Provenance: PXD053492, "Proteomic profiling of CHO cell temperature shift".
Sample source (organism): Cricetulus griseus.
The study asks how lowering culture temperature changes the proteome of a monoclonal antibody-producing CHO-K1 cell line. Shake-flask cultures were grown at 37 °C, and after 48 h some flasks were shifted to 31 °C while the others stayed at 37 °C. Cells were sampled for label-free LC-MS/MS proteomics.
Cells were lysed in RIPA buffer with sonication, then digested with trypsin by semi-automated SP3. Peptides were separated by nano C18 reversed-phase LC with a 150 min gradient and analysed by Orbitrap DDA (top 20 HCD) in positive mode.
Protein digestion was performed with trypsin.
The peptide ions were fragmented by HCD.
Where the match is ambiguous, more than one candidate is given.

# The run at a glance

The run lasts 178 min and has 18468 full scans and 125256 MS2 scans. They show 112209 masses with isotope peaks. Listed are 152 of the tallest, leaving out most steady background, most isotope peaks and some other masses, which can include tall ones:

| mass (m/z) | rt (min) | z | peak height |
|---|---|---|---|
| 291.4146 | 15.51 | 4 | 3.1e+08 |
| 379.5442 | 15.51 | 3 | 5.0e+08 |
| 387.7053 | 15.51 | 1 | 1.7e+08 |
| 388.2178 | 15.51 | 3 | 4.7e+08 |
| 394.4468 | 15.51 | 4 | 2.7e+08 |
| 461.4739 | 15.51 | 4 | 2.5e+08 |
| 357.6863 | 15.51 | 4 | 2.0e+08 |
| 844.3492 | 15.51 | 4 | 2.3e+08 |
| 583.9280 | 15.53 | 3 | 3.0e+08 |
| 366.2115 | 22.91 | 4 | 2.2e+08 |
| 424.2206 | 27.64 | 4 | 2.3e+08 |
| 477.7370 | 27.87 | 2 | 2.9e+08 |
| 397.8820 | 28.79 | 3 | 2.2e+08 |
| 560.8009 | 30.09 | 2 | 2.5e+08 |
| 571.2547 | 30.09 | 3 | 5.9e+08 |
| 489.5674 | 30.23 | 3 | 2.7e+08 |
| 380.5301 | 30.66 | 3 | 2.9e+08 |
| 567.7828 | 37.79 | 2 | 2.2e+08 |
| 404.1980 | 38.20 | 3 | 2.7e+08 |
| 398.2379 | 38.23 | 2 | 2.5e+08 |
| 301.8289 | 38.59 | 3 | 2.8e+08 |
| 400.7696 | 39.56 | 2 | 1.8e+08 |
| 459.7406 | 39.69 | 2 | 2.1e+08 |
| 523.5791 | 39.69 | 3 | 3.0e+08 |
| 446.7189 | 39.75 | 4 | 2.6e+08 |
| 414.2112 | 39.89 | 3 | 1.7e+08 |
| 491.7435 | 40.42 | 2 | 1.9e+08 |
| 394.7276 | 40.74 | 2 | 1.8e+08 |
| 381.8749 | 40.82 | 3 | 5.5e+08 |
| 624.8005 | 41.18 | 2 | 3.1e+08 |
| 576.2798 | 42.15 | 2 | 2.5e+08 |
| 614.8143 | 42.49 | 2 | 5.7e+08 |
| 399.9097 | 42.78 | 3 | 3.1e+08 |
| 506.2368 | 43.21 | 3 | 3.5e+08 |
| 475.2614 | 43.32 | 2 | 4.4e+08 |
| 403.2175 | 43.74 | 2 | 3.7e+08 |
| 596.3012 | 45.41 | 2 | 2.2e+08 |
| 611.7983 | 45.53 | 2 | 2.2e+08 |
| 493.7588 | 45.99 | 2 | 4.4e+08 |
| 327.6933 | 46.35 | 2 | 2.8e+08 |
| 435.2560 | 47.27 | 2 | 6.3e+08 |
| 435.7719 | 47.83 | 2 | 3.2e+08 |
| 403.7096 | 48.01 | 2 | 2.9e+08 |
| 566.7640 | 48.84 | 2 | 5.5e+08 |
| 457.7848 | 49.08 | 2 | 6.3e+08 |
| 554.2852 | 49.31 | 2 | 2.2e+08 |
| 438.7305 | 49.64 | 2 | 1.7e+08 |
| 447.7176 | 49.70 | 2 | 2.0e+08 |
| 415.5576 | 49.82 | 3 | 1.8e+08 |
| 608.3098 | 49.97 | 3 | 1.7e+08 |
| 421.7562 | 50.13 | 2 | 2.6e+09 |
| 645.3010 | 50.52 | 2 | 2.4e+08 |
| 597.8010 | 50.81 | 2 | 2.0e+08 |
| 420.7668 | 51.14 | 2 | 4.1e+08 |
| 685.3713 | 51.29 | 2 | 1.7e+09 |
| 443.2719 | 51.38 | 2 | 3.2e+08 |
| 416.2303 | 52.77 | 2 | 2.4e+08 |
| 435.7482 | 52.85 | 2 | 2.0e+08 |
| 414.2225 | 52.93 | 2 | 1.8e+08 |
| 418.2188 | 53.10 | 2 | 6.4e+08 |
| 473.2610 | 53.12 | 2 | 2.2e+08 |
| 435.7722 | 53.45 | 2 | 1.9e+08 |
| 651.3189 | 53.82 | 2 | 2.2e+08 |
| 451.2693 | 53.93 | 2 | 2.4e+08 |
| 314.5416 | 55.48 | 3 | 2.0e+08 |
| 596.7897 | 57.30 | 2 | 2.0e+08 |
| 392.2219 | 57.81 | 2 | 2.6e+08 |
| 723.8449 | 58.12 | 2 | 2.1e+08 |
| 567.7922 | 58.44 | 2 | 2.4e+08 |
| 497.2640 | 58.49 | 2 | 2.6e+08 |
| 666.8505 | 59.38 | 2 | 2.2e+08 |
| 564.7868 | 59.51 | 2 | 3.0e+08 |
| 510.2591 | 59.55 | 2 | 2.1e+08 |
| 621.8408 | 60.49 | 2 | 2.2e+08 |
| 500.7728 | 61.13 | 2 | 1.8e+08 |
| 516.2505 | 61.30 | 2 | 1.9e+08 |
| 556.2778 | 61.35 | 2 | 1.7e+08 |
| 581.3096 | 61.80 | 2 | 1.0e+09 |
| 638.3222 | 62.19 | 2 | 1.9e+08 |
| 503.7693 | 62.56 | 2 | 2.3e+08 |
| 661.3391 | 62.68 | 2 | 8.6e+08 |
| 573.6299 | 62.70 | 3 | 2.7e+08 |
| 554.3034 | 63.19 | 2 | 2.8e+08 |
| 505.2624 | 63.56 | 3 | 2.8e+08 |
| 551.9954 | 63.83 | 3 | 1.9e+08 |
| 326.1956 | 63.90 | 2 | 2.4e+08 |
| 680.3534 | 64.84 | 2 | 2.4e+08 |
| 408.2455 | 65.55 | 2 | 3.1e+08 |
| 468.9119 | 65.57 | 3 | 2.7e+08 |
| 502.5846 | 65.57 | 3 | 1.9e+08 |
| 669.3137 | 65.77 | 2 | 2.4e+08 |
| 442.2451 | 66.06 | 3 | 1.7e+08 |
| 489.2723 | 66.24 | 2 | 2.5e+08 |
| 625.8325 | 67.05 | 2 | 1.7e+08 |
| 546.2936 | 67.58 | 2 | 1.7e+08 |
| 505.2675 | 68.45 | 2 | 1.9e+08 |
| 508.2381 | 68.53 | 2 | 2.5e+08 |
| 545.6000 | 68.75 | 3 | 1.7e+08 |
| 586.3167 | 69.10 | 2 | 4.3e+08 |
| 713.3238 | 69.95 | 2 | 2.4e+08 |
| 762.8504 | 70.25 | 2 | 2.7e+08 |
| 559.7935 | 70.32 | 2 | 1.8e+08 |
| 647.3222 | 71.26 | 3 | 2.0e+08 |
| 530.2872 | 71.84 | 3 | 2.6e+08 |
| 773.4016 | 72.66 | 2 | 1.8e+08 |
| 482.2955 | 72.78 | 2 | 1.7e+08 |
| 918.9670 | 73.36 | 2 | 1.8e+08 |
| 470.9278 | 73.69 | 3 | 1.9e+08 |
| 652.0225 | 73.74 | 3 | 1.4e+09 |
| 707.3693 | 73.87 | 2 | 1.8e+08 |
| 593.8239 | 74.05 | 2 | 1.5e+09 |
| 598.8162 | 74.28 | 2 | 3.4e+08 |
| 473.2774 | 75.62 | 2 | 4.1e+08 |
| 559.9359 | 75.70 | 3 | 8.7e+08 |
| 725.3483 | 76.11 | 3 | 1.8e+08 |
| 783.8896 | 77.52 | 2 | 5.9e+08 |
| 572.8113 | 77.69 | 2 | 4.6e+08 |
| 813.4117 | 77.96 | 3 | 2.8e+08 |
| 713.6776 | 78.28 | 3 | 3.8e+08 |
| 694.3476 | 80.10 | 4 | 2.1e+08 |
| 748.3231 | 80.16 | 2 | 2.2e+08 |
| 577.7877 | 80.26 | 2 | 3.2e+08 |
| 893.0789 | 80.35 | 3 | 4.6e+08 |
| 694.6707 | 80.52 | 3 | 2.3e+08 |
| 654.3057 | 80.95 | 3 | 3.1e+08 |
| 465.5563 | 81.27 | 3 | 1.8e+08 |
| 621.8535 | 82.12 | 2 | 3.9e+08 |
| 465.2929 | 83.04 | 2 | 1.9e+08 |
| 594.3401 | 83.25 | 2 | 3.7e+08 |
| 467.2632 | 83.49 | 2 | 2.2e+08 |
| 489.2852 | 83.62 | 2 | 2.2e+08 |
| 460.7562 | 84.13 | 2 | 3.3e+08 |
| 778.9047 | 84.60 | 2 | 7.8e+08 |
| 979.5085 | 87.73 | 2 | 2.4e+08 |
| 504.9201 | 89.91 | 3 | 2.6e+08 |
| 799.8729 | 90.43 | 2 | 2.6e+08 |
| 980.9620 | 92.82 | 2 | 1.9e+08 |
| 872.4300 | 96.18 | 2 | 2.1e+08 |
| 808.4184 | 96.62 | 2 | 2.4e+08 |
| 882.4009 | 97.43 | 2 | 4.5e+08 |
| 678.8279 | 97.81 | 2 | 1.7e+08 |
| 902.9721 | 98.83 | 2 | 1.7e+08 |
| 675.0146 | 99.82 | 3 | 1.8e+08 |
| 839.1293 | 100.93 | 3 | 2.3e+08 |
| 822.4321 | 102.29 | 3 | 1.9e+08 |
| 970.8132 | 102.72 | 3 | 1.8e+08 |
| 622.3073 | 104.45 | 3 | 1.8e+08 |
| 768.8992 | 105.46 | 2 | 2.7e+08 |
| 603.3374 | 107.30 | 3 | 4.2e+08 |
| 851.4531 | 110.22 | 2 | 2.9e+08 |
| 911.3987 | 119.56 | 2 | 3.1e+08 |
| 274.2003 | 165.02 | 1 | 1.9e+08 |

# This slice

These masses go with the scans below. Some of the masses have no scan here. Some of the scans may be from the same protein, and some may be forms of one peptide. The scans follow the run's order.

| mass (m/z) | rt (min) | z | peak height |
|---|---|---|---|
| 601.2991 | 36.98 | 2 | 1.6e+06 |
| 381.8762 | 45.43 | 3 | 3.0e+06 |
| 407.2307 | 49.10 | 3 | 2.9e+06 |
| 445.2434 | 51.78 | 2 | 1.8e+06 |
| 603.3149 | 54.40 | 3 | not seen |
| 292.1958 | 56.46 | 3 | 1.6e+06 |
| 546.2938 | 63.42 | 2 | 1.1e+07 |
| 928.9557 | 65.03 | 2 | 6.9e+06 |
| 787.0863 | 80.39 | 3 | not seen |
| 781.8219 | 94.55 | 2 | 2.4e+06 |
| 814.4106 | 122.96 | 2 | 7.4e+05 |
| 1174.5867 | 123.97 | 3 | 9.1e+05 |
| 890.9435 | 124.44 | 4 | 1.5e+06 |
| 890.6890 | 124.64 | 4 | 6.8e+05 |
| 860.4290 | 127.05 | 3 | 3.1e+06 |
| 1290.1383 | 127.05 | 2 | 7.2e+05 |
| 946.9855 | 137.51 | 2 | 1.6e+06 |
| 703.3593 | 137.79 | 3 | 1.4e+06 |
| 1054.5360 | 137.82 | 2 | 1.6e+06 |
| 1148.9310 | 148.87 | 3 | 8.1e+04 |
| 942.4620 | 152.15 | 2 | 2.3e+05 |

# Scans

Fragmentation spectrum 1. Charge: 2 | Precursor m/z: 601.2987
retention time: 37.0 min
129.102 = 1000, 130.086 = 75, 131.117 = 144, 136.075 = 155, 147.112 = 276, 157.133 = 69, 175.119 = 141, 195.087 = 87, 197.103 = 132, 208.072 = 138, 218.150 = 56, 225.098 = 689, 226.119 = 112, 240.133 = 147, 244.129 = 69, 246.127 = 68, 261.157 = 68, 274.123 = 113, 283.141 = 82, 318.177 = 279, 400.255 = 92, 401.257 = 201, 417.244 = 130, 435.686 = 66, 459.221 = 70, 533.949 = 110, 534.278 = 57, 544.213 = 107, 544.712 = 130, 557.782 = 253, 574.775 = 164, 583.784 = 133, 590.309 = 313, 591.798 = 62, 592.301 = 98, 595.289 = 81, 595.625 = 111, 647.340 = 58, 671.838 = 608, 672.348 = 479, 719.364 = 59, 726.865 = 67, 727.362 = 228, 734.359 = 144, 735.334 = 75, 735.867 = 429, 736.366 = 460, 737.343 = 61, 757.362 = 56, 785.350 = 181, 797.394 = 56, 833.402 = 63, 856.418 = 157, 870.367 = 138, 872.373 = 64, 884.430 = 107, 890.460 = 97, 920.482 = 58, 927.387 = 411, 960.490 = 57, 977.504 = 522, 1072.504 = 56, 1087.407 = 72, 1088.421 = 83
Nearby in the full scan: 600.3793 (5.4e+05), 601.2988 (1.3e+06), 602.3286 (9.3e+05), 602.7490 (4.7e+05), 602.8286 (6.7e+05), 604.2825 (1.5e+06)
Peak labels: y1-H2O (129.102); y1-NH3 (130.086); y1 (147.112); a2 (197.103); b2 (225.098); y2-NH3 (244.129); y2 (261.157); y3 (318.177); y4 (417.244); y10++ (557.782); p-H2O++ (592.301); a7 (757.362); b7 (785.350); b8 (884.430); y8 (920.482); y9-NH3 (960.490); y9 (977.504)
Candidate peptides:
* SHGQDFLVGNK (firm, 99%)
Source protein: glutathione transferase (LOC100753770, A0A8C2QM53)

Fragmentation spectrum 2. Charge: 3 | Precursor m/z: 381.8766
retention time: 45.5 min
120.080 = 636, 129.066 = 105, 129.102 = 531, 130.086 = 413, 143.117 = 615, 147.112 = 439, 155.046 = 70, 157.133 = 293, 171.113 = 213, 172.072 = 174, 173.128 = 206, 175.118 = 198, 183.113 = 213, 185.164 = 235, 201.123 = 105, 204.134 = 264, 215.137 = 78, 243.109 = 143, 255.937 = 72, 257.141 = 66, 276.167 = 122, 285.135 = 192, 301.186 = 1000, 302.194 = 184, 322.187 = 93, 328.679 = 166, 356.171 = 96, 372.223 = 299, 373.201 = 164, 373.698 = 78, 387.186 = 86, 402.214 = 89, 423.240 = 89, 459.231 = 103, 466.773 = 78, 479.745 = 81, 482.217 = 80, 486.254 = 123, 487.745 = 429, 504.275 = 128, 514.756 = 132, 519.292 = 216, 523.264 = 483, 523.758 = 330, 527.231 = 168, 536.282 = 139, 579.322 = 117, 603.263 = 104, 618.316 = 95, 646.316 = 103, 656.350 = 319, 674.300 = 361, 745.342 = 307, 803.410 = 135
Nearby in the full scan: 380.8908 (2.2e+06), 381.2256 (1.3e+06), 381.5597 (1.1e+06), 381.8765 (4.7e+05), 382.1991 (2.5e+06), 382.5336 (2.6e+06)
Peak labels: no assignments
Candidate peptides: none found

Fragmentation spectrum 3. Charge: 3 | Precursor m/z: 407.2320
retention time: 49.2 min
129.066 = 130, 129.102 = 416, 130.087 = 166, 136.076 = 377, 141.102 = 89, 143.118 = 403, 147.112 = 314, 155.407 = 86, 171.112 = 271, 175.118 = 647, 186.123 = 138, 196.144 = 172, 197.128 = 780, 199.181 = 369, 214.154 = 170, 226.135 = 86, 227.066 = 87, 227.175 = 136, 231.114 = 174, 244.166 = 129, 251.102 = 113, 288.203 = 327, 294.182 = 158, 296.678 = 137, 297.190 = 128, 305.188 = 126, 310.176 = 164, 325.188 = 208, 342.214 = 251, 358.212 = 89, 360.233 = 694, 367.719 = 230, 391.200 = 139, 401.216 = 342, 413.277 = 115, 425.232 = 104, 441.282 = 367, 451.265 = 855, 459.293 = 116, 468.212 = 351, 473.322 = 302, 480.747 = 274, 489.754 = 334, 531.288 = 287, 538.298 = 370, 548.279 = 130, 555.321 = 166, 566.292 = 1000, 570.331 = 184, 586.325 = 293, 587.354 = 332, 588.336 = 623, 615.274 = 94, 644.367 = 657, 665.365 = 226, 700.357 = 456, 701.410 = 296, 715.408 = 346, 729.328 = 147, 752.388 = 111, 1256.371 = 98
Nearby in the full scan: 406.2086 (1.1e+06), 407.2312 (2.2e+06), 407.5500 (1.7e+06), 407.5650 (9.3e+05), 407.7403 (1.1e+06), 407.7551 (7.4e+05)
Peak labels: Y immonium (136.076); y1 (175.118); y3++ (226.135); y2 (288.203); b3-NH3 (325.188); b3 (342.214); b4 (441.282); y3 (451.265); b5-NH3 (538.298); y4-H2O (548.279); b5 (555.321); y4 (566.292); y5 (665.365); b7-NH3 (752.388)
Candidate peptides:
* KVNVNVDYIR (firm, 99%)
Source protein: Staphylococcal nuclease domain-containing protein (Snd1, A0A9J7JA06)

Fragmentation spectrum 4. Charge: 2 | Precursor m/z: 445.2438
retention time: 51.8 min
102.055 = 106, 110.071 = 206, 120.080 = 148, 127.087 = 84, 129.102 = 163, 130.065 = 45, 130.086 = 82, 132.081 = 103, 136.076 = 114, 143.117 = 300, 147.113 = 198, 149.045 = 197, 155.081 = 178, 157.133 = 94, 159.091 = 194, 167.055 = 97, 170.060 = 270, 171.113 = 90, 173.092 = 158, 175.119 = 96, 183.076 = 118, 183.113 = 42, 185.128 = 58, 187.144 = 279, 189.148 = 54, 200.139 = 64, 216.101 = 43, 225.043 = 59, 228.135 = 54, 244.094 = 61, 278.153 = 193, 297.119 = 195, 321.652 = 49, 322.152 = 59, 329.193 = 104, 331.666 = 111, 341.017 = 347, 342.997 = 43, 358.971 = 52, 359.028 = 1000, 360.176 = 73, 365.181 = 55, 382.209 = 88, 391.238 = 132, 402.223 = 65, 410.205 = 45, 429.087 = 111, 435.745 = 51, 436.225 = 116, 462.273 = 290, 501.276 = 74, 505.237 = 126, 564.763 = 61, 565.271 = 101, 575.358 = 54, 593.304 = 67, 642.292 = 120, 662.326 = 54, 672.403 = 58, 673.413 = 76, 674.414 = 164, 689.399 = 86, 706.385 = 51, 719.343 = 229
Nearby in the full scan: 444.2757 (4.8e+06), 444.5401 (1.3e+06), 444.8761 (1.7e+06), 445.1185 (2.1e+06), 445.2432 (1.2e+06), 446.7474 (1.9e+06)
Peak labels: a1 (102.055); y1-H2O (129.102); y1-NH3 (130.086); y1 (147.113); a2 (173.092); b2-H2O (183.076); y2 (278.153); b3-H2O (297.119); y3 (391.238); b4-H2O (410.205); y4 (462.273); y5 (575.358); y6 (689.399)
Candidate peptides:
* EANIALMK (firm, 99%)
Source protein: glutathione transferase (LOC100753770, A0A8C2QM53)
Likely interfering peptide: GLGPENFR, charge 2, m/z 445.23; its peaks: b2 (171.113); y1 (175.119); b3 (228.135); y4 (565.271); y5 (662.326); y6 (719.343)

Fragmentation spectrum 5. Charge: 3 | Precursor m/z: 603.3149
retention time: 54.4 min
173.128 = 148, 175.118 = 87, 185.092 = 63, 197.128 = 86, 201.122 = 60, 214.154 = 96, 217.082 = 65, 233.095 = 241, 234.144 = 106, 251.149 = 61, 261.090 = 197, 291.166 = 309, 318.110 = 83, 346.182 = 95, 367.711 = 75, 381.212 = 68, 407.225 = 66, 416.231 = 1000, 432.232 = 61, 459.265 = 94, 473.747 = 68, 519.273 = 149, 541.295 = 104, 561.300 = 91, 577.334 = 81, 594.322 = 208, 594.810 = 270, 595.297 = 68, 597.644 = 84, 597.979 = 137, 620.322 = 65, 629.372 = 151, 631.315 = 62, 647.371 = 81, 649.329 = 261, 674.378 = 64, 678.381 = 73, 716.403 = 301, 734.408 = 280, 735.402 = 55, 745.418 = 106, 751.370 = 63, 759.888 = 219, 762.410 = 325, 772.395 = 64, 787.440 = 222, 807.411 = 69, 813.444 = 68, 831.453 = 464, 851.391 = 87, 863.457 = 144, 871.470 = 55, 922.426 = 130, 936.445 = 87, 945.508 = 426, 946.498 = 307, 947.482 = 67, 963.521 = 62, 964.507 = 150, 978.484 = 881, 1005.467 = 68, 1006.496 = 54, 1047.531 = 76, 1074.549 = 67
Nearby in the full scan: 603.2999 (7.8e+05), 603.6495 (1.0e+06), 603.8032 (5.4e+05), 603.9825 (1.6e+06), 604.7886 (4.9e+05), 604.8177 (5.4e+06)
Peak labels: no assignments
Candidate peptides: not identified

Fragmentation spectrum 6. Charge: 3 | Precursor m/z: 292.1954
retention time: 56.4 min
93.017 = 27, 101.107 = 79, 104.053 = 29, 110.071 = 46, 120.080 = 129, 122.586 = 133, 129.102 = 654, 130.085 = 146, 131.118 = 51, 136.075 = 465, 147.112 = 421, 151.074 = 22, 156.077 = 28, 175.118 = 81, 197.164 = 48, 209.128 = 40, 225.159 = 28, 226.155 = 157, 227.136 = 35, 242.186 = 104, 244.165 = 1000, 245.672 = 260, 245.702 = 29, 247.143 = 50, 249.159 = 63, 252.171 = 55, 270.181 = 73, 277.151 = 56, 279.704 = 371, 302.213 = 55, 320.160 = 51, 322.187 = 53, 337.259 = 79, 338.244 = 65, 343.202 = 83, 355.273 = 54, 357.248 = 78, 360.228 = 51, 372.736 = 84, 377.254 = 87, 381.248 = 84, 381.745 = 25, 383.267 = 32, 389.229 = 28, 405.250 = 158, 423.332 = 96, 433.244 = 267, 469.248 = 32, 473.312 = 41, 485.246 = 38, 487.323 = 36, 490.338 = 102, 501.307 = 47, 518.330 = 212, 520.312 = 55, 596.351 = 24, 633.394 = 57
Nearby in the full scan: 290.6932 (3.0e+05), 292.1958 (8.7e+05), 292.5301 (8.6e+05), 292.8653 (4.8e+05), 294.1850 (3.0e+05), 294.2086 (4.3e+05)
Peak labels: K immonium (101.107); y2++ (122.586); y1-H2O (129.102); y1-NH3 (130.085); Y immonium (136.075); y1 (147.112); b2-NH3 (225.159); y2-H2O (226.155); y2-NH3 (227.136); b2 (242.186); y2 (244.165); LY-CO internal (249.159); LY internal (277.151); b3-H2O (337.259); b3-NH3 (338.244); b3 (355.273); y3 (357.248); y6-NH3++ (372.736); y6++ (381.248); KLY internal (405.250); a4 (490.338); b4-NH3 (501.307); b4 (518.330); y4 (520.312); y5 (633.394)
Candidate peptides:
* LKLYLPK (firm, 99%)
Source protein: Staphylococcal nuclease domain-containing protein (Snd1, A0A9J7JA06)

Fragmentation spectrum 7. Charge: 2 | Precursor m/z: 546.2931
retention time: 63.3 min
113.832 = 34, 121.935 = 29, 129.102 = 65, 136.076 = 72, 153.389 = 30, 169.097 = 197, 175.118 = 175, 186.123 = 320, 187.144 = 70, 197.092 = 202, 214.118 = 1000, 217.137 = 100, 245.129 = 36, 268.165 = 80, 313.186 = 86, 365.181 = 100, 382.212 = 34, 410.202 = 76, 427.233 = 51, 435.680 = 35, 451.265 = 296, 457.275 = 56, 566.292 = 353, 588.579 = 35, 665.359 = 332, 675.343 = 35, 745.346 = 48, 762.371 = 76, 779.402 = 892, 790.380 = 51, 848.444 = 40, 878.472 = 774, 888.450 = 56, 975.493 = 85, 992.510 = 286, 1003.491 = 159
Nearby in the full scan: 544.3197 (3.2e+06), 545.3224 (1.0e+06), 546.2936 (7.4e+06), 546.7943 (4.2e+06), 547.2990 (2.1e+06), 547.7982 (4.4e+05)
Relative to scan 3, this peptide measures about 128.10 Da lighter. The peaks in common include that scan's y1, y3, y4 and y5. Shifted by that mass: scan 3's b3 to 214.118 (b2 here), b4 to 313.186 (b3 here).
Peak labels: Y immonium (136.076); y1 (175.118); a2 (186.123); b2-NH3 (197.092); b2 (214.118); b3 (313.186); b4-NH3 (410.202); b4 (427.233); y3 (451.265); y4 (566.292); y5 (665.359); y6-NH3 (762.371); y6 (779.402); y7 (878.472); y8-NH3 (975.493); y8 (992.510)
Candidate peptides:
* VNVNVDYIR (firm, 99%)
Source protein: Staphylococcal nuclease domain-containing protein (Snd1, A0A9J7JA06)

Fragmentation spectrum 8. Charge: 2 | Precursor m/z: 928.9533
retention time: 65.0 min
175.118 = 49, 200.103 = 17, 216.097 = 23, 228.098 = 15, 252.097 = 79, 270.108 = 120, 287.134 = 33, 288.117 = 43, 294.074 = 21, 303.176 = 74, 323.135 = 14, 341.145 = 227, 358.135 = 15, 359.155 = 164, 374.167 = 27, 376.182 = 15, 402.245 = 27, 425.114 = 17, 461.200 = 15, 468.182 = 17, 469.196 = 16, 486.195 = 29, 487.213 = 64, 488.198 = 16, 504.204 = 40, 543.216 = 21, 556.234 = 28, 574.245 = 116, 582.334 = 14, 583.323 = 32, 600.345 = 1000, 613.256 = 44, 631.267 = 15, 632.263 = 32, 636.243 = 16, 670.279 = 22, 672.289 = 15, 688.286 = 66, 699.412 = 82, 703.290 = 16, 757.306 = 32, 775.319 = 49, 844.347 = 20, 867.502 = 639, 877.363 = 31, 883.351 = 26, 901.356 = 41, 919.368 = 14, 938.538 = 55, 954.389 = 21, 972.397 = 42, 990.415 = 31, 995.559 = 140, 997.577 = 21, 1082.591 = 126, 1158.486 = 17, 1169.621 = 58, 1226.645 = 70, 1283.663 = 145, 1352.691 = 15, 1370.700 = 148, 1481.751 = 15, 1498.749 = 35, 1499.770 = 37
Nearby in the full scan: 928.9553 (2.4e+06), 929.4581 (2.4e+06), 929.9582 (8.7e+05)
Peak labels: y1 (175.118); AQ internal (200.103); QS internal (216.097); b3-H2O (270.108); SAQ internal (287.134); b3 (288.117); y2 (303.176); b4-H2O (341.145); b4 (359.155); SSAQ internal (374.167); y3 (402.245); b5 (487.213); b6-H2O (556.234); b6 (574.245); y5-H2O (582.334); y5-NH3 (583.323); y5 (600.345); b7-H2O (613.256); b7 (631.267); b8-H2O (670.279); b8 (688.286); y6 (699.412); b9-H2O (757.306); b9 (775.319); b10-H2O (844.347); y8 (867.502); b11-H2O (901.356); b11 (919.368); y9 (938.538); b12-H2O (972.397); b12 (990.415); y10 (995.559); y11 (1082.591); y12 (1169.621); y13 (1226.645); y14 (1283.663); y15-H2O (1352.691); y15 (1370.700); y16 (1498.749)
Candidate peptides:
* [Acetyl]-ASSAQSGGSSGAPAVPTVQR (firm, 99%)
Source protein: Staphylococcal nuclease domain-containing protein (Snd1, A0A9J7JA06)

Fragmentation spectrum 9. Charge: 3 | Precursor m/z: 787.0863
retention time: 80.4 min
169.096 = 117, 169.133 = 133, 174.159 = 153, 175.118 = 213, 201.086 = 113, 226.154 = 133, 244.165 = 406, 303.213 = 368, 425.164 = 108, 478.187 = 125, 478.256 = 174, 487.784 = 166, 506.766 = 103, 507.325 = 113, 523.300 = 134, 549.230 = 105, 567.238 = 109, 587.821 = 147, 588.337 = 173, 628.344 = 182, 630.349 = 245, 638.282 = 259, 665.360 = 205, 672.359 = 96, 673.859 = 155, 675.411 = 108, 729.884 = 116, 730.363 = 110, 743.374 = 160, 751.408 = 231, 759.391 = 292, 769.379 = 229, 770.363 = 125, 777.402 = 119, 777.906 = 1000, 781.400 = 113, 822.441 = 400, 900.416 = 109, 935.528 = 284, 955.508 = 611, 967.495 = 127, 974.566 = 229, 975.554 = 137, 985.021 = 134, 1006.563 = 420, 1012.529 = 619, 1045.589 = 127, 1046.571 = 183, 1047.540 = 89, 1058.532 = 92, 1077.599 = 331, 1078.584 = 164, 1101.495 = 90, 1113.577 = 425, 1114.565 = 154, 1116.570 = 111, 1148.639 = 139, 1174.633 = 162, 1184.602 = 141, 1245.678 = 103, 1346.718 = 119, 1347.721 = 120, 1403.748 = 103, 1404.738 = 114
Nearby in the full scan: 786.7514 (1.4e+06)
Peak labels: AP internal (169.096); EA internal (201.086); b2 (226.154); y2 (244.165); y9++ (478.256); b10++ (487.784); y10++ (506.766); b5 (507.325); b11++ (523.300); b12++ (587.821); y6 (630.349); b14-NH3++ (665.360); b14++ (673.859); b7 (675.411); y7 (759.391); y9 (955.508); b10 (974.566); y10 (1012.529); b11 (1045.589); y22-NH3++ (1058.532); y11 (1113.577); b12 (1174.633); y12 (1184.602); b13 (1245.678); b14 (1346.718); b14 M+1 (1347.721); b15 (1403.748)
Candidate peptides:
* KPPLAPALGEAEATGPVEASDLPK as its M+1 isotope (firm, 99%)
Source protein: Cyclin-K (Ccnk, A0A9J7K660)

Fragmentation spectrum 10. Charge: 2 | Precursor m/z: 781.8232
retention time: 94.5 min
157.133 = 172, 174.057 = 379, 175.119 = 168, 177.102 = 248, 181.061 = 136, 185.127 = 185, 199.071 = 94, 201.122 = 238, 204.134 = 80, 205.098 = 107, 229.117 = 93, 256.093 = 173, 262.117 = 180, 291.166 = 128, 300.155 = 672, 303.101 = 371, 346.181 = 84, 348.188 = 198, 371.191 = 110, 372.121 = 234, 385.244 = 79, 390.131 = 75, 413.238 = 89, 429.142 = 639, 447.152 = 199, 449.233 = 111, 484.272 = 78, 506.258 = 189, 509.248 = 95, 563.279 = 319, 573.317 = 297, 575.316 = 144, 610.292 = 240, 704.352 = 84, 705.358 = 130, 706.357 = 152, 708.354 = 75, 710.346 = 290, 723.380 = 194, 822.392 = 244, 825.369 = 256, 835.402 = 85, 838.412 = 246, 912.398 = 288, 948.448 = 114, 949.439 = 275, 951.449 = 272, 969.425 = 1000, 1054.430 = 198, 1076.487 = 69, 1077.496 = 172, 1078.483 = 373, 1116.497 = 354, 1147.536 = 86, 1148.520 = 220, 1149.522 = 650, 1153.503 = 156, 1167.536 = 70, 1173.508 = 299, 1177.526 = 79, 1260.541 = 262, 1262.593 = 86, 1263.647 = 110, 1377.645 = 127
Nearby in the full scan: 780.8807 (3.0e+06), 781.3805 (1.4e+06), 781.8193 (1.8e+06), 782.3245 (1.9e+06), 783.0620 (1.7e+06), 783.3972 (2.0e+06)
Peak labels: b1 (174.057); GF-CO internal (177.102); y2 (204.134); GF internal (205.098); GFG internal (262.117); y3 (291.166); b2 (303.101); y4 (348.188); b3-H2O (372.121); b3 (390.131); b4-H2O (429.142); b4 (447.152); y5 (449.233); y6 (506.258); y7 (563.279); y8 (710.346); y9 (825.369); y10 (912.398); y11 (969.425); y12 (1116.497); y13 (1173.508); y14 (1260.541)
Candidate peptides:
* [Acetyl]-MESGFGSDFGGTGSGK (firm, 99%)
Source protein: Mitochondrial import inner membrane translocase subunit (Timm13, A0A3L7HHK7)
Likely interfering peptide: KPGMFFNPEESELDLTYGNR, charge 3, m/z 782.03; its peaks: y1 (175.119); y3 (346.181); y4 (509.248); y5 (610.292); b6 (708.354); y6 (723.380); b7 (822.392); b10 (1177.526)

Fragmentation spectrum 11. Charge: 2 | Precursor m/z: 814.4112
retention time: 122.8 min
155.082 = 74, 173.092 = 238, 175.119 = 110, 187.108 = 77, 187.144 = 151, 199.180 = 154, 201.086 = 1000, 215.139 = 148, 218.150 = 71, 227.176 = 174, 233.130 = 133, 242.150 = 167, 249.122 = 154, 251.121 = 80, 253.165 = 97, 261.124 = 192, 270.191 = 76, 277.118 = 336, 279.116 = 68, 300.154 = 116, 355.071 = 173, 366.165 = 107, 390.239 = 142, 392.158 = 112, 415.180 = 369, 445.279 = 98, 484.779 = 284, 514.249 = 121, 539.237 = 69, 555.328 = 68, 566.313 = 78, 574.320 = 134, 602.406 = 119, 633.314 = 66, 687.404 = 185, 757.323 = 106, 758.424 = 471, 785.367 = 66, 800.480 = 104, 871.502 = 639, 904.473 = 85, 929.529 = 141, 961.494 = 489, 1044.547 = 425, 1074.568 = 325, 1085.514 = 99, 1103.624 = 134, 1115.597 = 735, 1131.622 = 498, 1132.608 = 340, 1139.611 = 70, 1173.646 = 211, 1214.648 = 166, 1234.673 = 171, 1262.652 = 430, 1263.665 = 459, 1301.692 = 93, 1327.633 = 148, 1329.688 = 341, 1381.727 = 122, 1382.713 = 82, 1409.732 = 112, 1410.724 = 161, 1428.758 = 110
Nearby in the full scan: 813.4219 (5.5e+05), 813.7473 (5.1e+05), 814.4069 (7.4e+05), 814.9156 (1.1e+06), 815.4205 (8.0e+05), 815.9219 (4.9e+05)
Peak labels: y2-H2O (201.086); b2-NH3 (253.165); b2 (270.191); y3 (366.165); b8++ (484.779); b9++ (566.313); y6 (757.323); b6 (758.424); b7 (871.502); a9 (1103.624); b9 (1131.622); b10 (1262.652); b10 M+1 (1263.665); a11 (1381.727); b11 (1409.732); b11 M+1 (1410.724)
Candidate peptides:
* LRPLYDIPYMFEA (firm, 99%)
Source protein: Staphylococcal nuclease domain-containing protein (Snd1, A0A9J7JA06)

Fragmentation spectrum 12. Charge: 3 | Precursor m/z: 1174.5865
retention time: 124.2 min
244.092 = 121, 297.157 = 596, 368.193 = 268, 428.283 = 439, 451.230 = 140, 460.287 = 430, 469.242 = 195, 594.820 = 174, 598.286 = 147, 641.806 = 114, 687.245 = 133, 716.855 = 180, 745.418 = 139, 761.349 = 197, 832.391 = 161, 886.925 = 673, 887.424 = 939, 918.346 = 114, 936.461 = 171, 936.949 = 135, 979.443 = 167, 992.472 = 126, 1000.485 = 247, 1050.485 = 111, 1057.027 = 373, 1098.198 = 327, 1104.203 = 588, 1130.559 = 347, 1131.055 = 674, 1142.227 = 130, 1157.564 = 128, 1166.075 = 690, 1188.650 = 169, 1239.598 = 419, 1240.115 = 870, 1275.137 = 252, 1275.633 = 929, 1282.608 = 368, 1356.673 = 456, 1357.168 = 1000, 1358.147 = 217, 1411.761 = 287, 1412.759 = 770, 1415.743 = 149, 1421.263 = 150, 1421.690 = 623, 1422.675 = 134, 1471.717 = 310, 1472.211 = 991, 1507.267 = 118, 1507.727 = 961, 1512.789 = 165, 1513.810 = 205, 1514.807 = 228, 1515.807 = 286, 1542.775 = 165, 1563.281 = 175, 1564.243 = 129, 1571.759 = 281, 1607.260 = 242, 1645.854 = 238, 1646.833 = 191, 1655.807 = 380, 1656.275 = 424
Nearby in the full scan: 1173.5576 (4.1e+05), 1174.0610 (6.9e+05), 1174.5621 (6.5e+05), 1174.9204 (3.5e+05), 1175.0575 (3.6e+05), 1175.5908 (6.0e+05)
Peak labels: PAQ internal (297.157); PAQA internal (368.193); y4 (460.287); PAQAT internal (469.242); y11++ (594.820); PAQATE internal (598.286); y13++ (716.855); y7 (745.418); y16++ (886.925); y16++ M+1 (887.424); y17++ (936.461); y18++ (1000.485); y19++ (1057.027); y20++ (1130.559); y20++ M+1 (1131.055); y21-NH3++ (1157.564); y21++ (1166.075); y11 (1188.650); y22++ (1239.598); y23++ (1275.137); y24++ (1356.673); y24++ M+1 (1357.168); y26++ (1471.717); y26++ M+1 (1472.211)
Candidate peptides:
* VLPAQATEYAFAFIQVPQDEDARTDAVDSVVR (good, 90%)
Source protein: Staphylococcal nuclease domain-containing protein (Snd1, A0A9J7JA06)

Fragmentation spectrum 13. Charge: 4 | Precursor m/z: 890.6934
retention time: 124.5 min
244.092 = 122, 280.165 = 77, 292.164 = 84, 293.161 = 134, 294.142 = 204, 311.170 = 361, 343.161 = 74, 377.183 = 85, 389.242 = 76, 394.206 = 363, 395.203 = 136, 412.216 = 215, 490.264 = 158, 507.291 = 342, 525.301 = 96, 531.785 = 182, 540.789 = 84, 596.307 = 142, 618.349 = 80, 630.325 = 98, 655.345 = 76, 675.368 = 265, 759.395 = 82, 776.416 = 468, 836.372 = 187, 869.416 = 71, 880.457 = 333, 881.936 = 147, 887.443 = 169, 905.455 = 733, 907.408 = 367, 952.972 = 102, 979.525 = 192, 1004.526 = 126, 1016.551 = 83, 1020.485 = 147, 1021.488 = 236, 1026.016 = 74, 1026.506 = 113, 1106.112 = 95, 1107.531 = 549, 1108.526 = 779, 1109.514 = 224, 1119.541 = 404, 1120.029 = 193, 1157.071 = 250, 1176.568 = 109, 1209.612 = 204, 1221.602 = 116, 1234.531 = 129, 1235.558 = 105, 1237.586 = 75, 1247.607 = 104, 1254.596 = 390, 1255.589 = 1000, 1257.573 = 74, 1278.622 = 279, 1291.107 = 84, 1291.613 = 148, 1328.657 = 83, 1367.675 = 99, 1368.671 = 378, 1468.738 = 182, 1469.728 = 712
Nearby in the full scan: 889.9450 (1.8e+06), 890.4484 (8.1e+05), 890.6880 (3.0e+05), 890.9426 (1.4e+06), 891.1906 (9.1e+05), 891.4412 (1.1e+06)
Peak labels: VQD internal (343.161); y3 (389.242); b9++ (490.264); b10-H2O++ (531.785); b10++ (540.789); b11-H2O++ (596.307); y5 (618.349); y6 (675.368); y7-NH3 (759.395); y7 (776.416); b8 (880.457); y8-H2O (887.443); y8 (905.455); b9 (979.525); y9 (1004.526); b18++ (1026.016); b19++ (1107.531); y10 (1119.541); b20++ (1157.071); b11 (1209.612); y11 (1247.607); b22++ (1278.622); y22++ (1291.107); y22++ M+1 (1291.613); y12-H2O (1328.657)
Candidate peptides:
* SASYKPVFVTEITDDLHFYVQDVETGTQLEK (good, 90%)
Source protein: Staphylococcal nuclease domain-containing protein (Snd1, A0A9J7JA06)
Likely interfering peptide: NPVTIFSLATNEMWR, charge 2, m/z 889.94; its peaks: b3 (311.170); b4 (412.216); b5 (525.301); y6 (836.372); y7 (907.408); y8 (1020.485); y10 (1254.596); y11 (1367.675)

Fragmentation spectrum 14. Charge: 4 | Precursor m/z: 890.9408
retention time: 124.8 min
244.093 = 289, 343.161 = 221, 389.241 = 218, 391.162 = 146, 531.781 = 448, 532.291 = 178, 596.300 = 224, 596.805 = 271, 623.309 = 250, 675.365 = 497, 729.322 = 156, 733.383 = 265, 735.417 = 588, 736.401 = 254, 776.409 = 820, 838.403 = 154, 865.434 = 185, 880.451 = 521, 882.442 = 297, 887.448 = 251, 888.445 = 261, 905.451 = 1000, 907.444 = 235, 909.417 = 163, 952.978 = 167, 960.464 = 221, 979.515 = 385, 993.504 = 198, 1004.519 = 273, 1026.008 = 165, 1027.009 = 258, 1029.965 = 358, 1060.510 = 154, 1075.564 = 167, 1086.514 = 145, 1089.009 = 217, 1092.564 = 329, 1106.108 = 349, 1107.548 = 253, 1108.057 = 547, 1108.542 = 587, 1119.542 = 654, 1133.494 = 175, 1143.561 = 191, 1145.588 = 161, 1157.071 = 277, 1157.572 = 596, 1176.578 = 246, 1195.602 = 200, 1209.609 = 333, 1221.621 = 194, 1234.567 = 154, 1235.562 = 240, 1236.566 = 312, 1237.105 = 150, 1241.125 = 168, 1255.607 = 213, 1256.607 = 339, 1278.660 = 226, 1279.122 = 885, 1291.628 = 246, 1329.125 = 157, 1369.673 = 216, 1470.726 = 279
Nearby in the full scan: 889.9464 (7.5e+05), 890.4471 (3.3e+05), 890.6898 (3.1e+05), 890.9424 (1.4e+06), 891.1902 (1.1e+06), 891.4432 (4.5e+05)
Peak labels: VQD internal (343.161); y3 (389.241); b4-H2O (391.162); b10-H2O++ (531.781); b11-H2O++ (596.300); b11-H2O++ M+1 (596.805); y6 (675.365); b7 (733.383); y7 (776.409); b8 (880.451); y8-H2O (887.448); y8-H2O M+1 (888.445); y8 (905.451); b9 (979.515); y9 (1004.519); b18++ (1026.008); b19++ (1107.548); b19++ M+1 (1108.057); y10 (1119.542); b20++ (1157.071); b20++ M+1 (1157.572); b11 (1209.609)
Candidate peptides:
* SASYKPVFVTEITDDLHFYVQDVETGTQLEK as its M+1 isotope (good, 90%)
Source protein: Staphylococcal nuclease domain-containing protein (Snd1, A0A9J7JA06)

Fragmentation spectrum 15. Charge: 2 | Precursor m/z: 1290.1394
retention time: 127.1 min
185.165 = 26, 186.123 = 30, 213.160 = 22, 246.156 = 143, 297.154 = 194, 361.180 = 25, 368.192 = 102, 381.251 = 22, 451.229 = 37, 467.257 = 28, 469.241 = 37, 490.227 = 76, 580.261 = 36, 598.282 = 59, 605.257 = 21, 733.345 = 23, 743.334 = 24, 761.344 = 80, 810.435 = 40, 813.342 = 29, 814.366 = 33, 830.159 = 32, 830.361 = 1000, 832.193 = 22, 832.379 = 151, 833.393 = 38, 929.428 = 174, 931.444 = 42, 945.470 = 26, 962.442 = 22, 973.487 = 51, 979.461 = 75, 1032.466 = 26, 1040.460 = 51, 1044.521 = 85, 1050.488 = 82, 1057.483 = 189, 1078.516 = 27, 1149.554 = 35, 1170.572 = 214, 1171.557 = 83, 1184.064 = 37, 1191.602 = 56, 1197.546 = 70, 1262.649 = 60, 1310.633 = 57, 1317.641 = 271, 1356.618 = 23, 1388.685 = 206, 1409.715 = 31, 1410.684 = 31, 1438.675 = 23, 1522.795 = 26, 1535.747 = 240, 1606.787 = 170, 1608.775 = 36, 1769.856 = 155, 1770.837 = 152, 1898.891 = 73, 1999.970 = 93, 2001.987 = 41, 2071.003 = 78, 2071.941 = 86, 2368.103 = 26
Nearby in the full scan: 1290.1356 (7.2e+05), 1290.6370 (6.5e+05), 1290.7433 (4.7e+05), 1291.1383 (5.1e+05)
Peak labels: a2 (185.165); b2 (213.160); y2 (246.156); PAQ internal (297.154); y3 (361.180); PAQA internal (368.192); b4 (381.251); PAQAT internal (469.241); y4 (490.227); PAQATE internal (598.282); y5 (605.257); b8 (810.435); y7-NH3 (813.342); y7 (830.361); y8 (929.428); b9 (973.487); y9-NH3 (1040.460); b10 (1044.521); y9 (1057.483); y10 (1170.572); y21++ (1184.064); b11 (1191.602); b12 (1262.649); y11 (1317.641); y12 (1388.685); b13 (1409.715); b14 (1522.795); y13 (1535.747); y14 (1606.787); y15 (1769.856); y16 (1898.891); y17 (1999.970); y18 (2071.003)
Candidate peptides:
* VLPAQATEYAFAFIQVPQDEDAR (firm, 99%)
Source protein: Staphylococcal nuclease domain-containing protein (Snd1, A0A9J7JA06)

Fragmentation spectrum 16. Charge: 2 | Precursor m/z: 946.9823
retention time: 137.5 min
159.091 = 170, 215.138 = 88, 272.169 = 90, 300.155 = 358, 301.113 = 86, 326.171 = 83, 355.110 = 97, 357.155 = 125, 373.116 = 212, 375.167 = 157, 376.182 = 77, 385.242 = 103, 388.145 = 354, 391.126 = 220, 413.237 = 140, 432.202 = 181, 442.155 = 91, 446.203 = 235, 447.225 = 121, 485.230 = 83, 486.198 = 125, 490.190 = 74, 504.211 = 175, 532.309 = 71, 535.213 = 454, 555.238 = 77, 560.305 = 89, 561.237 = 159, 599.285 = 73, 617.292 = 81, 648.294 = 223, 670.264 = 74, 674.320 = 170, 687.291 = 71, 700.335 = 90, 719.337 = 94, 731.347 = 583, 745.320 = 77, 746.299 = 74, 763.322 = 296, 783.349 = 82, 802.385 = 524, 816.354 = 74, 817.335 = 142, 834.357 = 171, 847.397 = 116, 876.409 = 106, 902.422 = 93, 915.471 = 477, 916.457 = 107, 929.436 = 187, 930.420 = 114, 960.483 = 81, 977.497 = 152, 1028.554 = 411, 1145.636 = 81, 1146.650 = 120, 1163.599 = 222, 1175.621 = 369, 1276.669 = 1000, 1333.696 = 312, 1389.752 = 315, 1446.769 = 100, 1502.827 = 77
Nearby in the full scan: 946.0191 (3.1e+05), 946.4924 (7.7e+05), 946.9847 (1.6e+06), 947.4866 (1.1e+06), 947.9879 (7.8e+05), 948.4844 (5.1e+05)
Peak labels: IT internal (215.138); y2 (272.169); GIE internal (300.155); b3-H2O (373.116); TC[Carbamidomethyl]L internal (375.167); b3 (391.126); y3 (432.202); b4-H2O (486.198); b4 (504.211); y4 (561.237); b5-H2O (599.285); b5 (617.292); y5 (674.320); b6-H2O (700.335); y6 (731.347); y7 (802.385); b7-H2O (847.397); y8 (915.471); b8-H2O (960.483); y9 (1028.554); y10 (1175.621); y11 (1276.669); y12 (1389.752); y13 (1502.827)
Candidate peptides:
* ETC[Carbamidomethyl]LITFLLAGIEC[Carbamidomethyl]PR (firm, 99%)
Source protein: Staphylococcal nuclease domain-containing protein (Snd1, A0A9J7JA06)

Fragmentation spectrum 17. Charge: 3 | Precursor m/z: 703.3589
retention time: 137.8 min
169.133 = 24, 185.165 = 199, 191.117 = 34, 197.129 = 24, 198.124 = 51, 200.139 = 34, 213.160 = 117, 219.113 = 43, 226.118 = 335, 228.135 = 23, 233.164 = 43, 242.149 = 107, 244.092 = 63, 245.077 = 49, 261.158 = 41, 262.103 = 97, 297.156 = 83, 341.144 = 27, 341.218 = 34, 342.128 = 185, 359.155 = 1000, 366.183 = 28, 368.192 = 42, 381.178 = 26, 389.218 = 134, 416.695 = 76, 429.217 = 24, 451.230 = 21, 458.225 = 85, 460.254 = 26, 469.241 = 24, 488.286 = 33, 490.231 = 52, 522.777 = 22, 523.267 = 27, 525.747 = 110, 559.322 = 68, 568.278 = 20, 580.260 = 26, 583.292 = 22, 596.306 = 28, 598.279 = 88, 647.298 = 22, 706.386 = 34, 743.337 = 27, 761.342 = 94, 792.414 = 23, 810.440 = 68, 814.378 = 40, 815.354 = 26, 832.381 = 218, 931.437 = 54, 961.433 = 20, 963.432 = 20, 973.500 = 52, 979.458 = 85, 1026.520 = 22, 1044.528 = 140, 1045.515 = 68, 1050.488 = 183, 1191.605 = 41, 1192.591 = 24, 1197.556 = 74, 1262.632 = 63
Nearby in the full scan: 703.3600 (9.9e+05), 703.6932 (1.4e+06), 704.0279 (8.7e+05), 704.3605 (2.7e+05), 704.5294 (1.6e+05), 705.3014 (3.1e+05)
Compared with scan 15, this peptide measures about 471.21 Da lighter. The peaks in common include that scan's b2, b8, b9, b10, b11 and b12. Shifted by that mass: that scan's y7 to 359.155 (y3 here), y8 to 458.225 (y4 here).
Peak labels: VP-CO internal (169.133); a2 (185.165); AF-CO internal (191.117); VP internal (197.129); PQ-CO internal (198.124); QV-CO internal (200.139); b2 (213.160); AF internal (219.113); PQ internal (226.118); QV internal (228.135); FI-CO internal (233.164); IQ internal (242.149); y2-H2O (244.092); y2-NH3 (245.077); FI internal (261.158); y2 (262.103); PAQ internal (297.156); y3-H2O (341.144); IQV internal (341.218); y3-NH3 (342.128); y3 (359.155); FAF internal (366.183); PAQA internal (368.192); FIQ internal (389.218); y4 (458.225); AFIQ internal (460.254); PAQAT internal (469.241); FIQV internal (488.286); y5-H2O (568.278); PAQATE internal (598.279); b8 (810.440); b9 (973.500); b10-H2O (1026.520); b10 (1044.528); b11 (1191.605); b12 (1262.632)
Candidate peptides:
* VLPAQATEYAFAFIQVPQD (firm, 99%)
Source protein: Staphylococcal nuclease domain-containing protein (Snd1, A0A9J7JA06)

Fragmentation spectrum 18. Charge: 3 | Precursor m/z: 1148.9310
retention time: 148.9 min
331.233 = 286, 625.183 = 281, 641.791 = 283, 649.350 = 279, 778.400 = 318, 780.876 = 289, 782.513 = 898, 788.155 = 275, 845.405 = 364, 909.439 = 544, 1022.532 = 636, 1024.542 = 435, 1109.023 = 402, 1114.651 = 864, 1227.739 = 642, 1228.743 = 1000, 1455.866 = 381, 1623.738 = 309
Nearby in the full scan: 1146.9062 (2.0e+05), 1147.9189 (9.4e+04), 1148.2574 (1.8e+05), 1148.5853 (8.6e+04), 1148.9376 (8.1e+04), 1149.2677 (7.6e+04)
Peak labels: y3 (331.233); b7 (778.400); y7 (782.513); b8 (909.439); b9 (1022.532); y10 (1114.651); y11 (1227.739); y11 M+1 (1228.743)
Candidate peptides:
* ADIHLVEMIYNMEELDANIIANFPLLQALK as its M+3 isotope (tentative, 50%)
* ADIHLVEMIYNMEELDAN[Deamidated]IIANFPLLQALK as its M+2 isotope (speculative, 10%)
* other (tentative, 40%)
Source protein: glutathione transferase (LOC100753770, A0A8C2QM53), if the peptide is right

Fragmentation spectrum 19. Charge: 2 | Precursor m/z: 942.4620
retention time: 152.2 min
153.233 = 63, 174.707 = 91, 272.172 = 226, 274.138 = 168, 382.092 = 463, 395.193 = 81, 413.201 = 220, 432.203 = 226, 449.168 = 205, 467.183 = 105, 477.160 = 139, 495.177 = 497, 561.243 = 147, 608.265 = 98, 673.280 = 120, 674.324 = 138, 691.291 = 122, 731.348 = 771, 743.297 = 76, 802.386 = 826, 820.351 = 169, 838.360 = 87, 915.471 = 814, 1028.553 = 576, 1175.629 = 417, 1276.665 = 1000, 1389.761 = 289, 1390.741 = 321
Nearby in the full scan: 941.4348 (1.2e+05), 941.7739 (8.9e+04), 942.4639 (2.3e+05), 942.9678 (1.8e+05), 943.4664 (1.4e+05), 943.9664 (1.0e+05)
Compared with scan 16, this peptide measures about 9.04 Da lighter. The peaks in common include that scan's y5, y6, y7, y8, y9, y10, y11 and y12. Shifted by that mass: scan 16's b3 to 382.092, b4 to 495.177, b5 to 608.265.
Peak labels: y2 (272.172); b3 (382.092); y3 (432.203); a4 (467.183); b4-H2O (477.160); b4 (495.177); y4 (561.243); b5 (608.265); y5 (674.324); b6-H2O (691.291); y6 (731.348); y7 (802.386); b7-H2O (838.360); y8 (915.471); y9 (1028.553); y10 (1175.629); y11 (1276.665); y12 (1389.761)
Candidate peptides:
* ETC[Trioxidation]LITFLLAGIEC[Carbamidomethyl]PR (good, 85%)
* other (speculative, 15%)
Source protein: Staphylococcal nuclease domain-containing protein (Snd1, A0A9J7JA06)

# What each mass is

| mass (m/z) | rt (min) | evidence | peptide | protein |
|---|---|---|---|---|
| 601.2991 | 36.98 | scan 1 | SHGQDFLVGNK | glutathione transferase (A0A8C2QM53) |
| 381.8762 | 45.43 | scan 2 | unassigned | - |
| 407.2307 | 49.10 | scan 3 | KVNVNVDYIR | Snd1 |
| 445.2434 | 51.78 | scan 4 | EANIALMK | glutathione transferase (A0A8C2QM53) |
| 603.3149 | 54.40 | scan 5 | unassigned | - |
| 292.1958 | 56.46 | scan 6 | LKLYLPK | Snd1 |
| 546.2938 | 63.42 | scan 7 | VNVNVDYIR | Snd1 |
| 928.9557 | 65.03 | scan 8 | [Acetyl]-ASSAQSGGSSGAPAVPTVQR | Snd1 |
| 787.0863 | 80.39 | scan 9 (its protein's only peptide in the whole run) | KPPLAPALGEAEATGPVEASDLPK as its M+1 isotope | Ccnk (rests on one peptide) |
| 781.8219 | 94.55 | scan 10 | [Acetyl]-MESGFGSDFGGTGSGK | Timm13 |
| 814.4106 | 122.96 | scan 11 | LRPLYDIPYMFEA | Snd1 |
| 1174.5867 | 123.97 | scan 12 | VLPAQATEYAFAFIQVPQDEDARTDAVDSVVR | Snd1 |
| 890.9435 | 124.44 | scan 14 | SASYKPVFVTEITDDLHFYVQDVETGTQLEK as its M+1 isotope | Snd1 |
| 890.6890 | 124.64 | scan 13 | SASYKPVFVTEITDDLHFYVQDVETGTQLEK | Snd1 |
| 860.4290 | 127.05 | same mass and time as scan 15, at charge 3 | VLPAQATEYAFAFIQVPQDEDAR | Snd1 |
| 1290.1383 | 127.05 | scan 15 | VLPAQATEYAFAFIQVPQDEDAR | Snd1 |
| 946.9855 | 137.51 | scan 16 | ETC[Carbamidomethyl]LITFLLAGIEC[Carbamidomethyl]PR | Snd1 |
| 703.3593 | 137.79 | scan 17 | VLPAQATEYAFAFIQVPQD | Snd1 |
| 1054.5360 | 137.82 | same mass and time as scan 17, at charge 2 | VLPAQATEYAFAFIQVPQD | Snd1 |
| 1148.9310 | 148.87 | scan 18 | ADIHLVEMIYNMEELDANIIANFPLLQALK as its M+3 isotope (only a guess) | glutathione transferase (A0A8C2QM53), if the peptide is right |
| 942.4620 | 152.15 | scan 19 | ETC[Trioxidation]LITFLLAGIEC[Carbamidomethyl]PR | Snd1 |

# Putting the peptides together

- Scans 1 and 4: 2 peptides of glutathione transferase (LOC100753770, A0A8C2QM53). These scans cover residues 118-125 and 142-152 of its 222 residues. Scan 18 may belong here too.
- Scans 3, 6, 7, 8, 11, 12, 13, 14, 15, 16, 17 and 19: 10 peptides of Staphylococcal nuclease domain-containing protein (Snd1, A0A9J7JA06). These scans cover residues 2-21, 390-402, 414-423, 540-562, 679-709 and 799-830 of its 921 residues.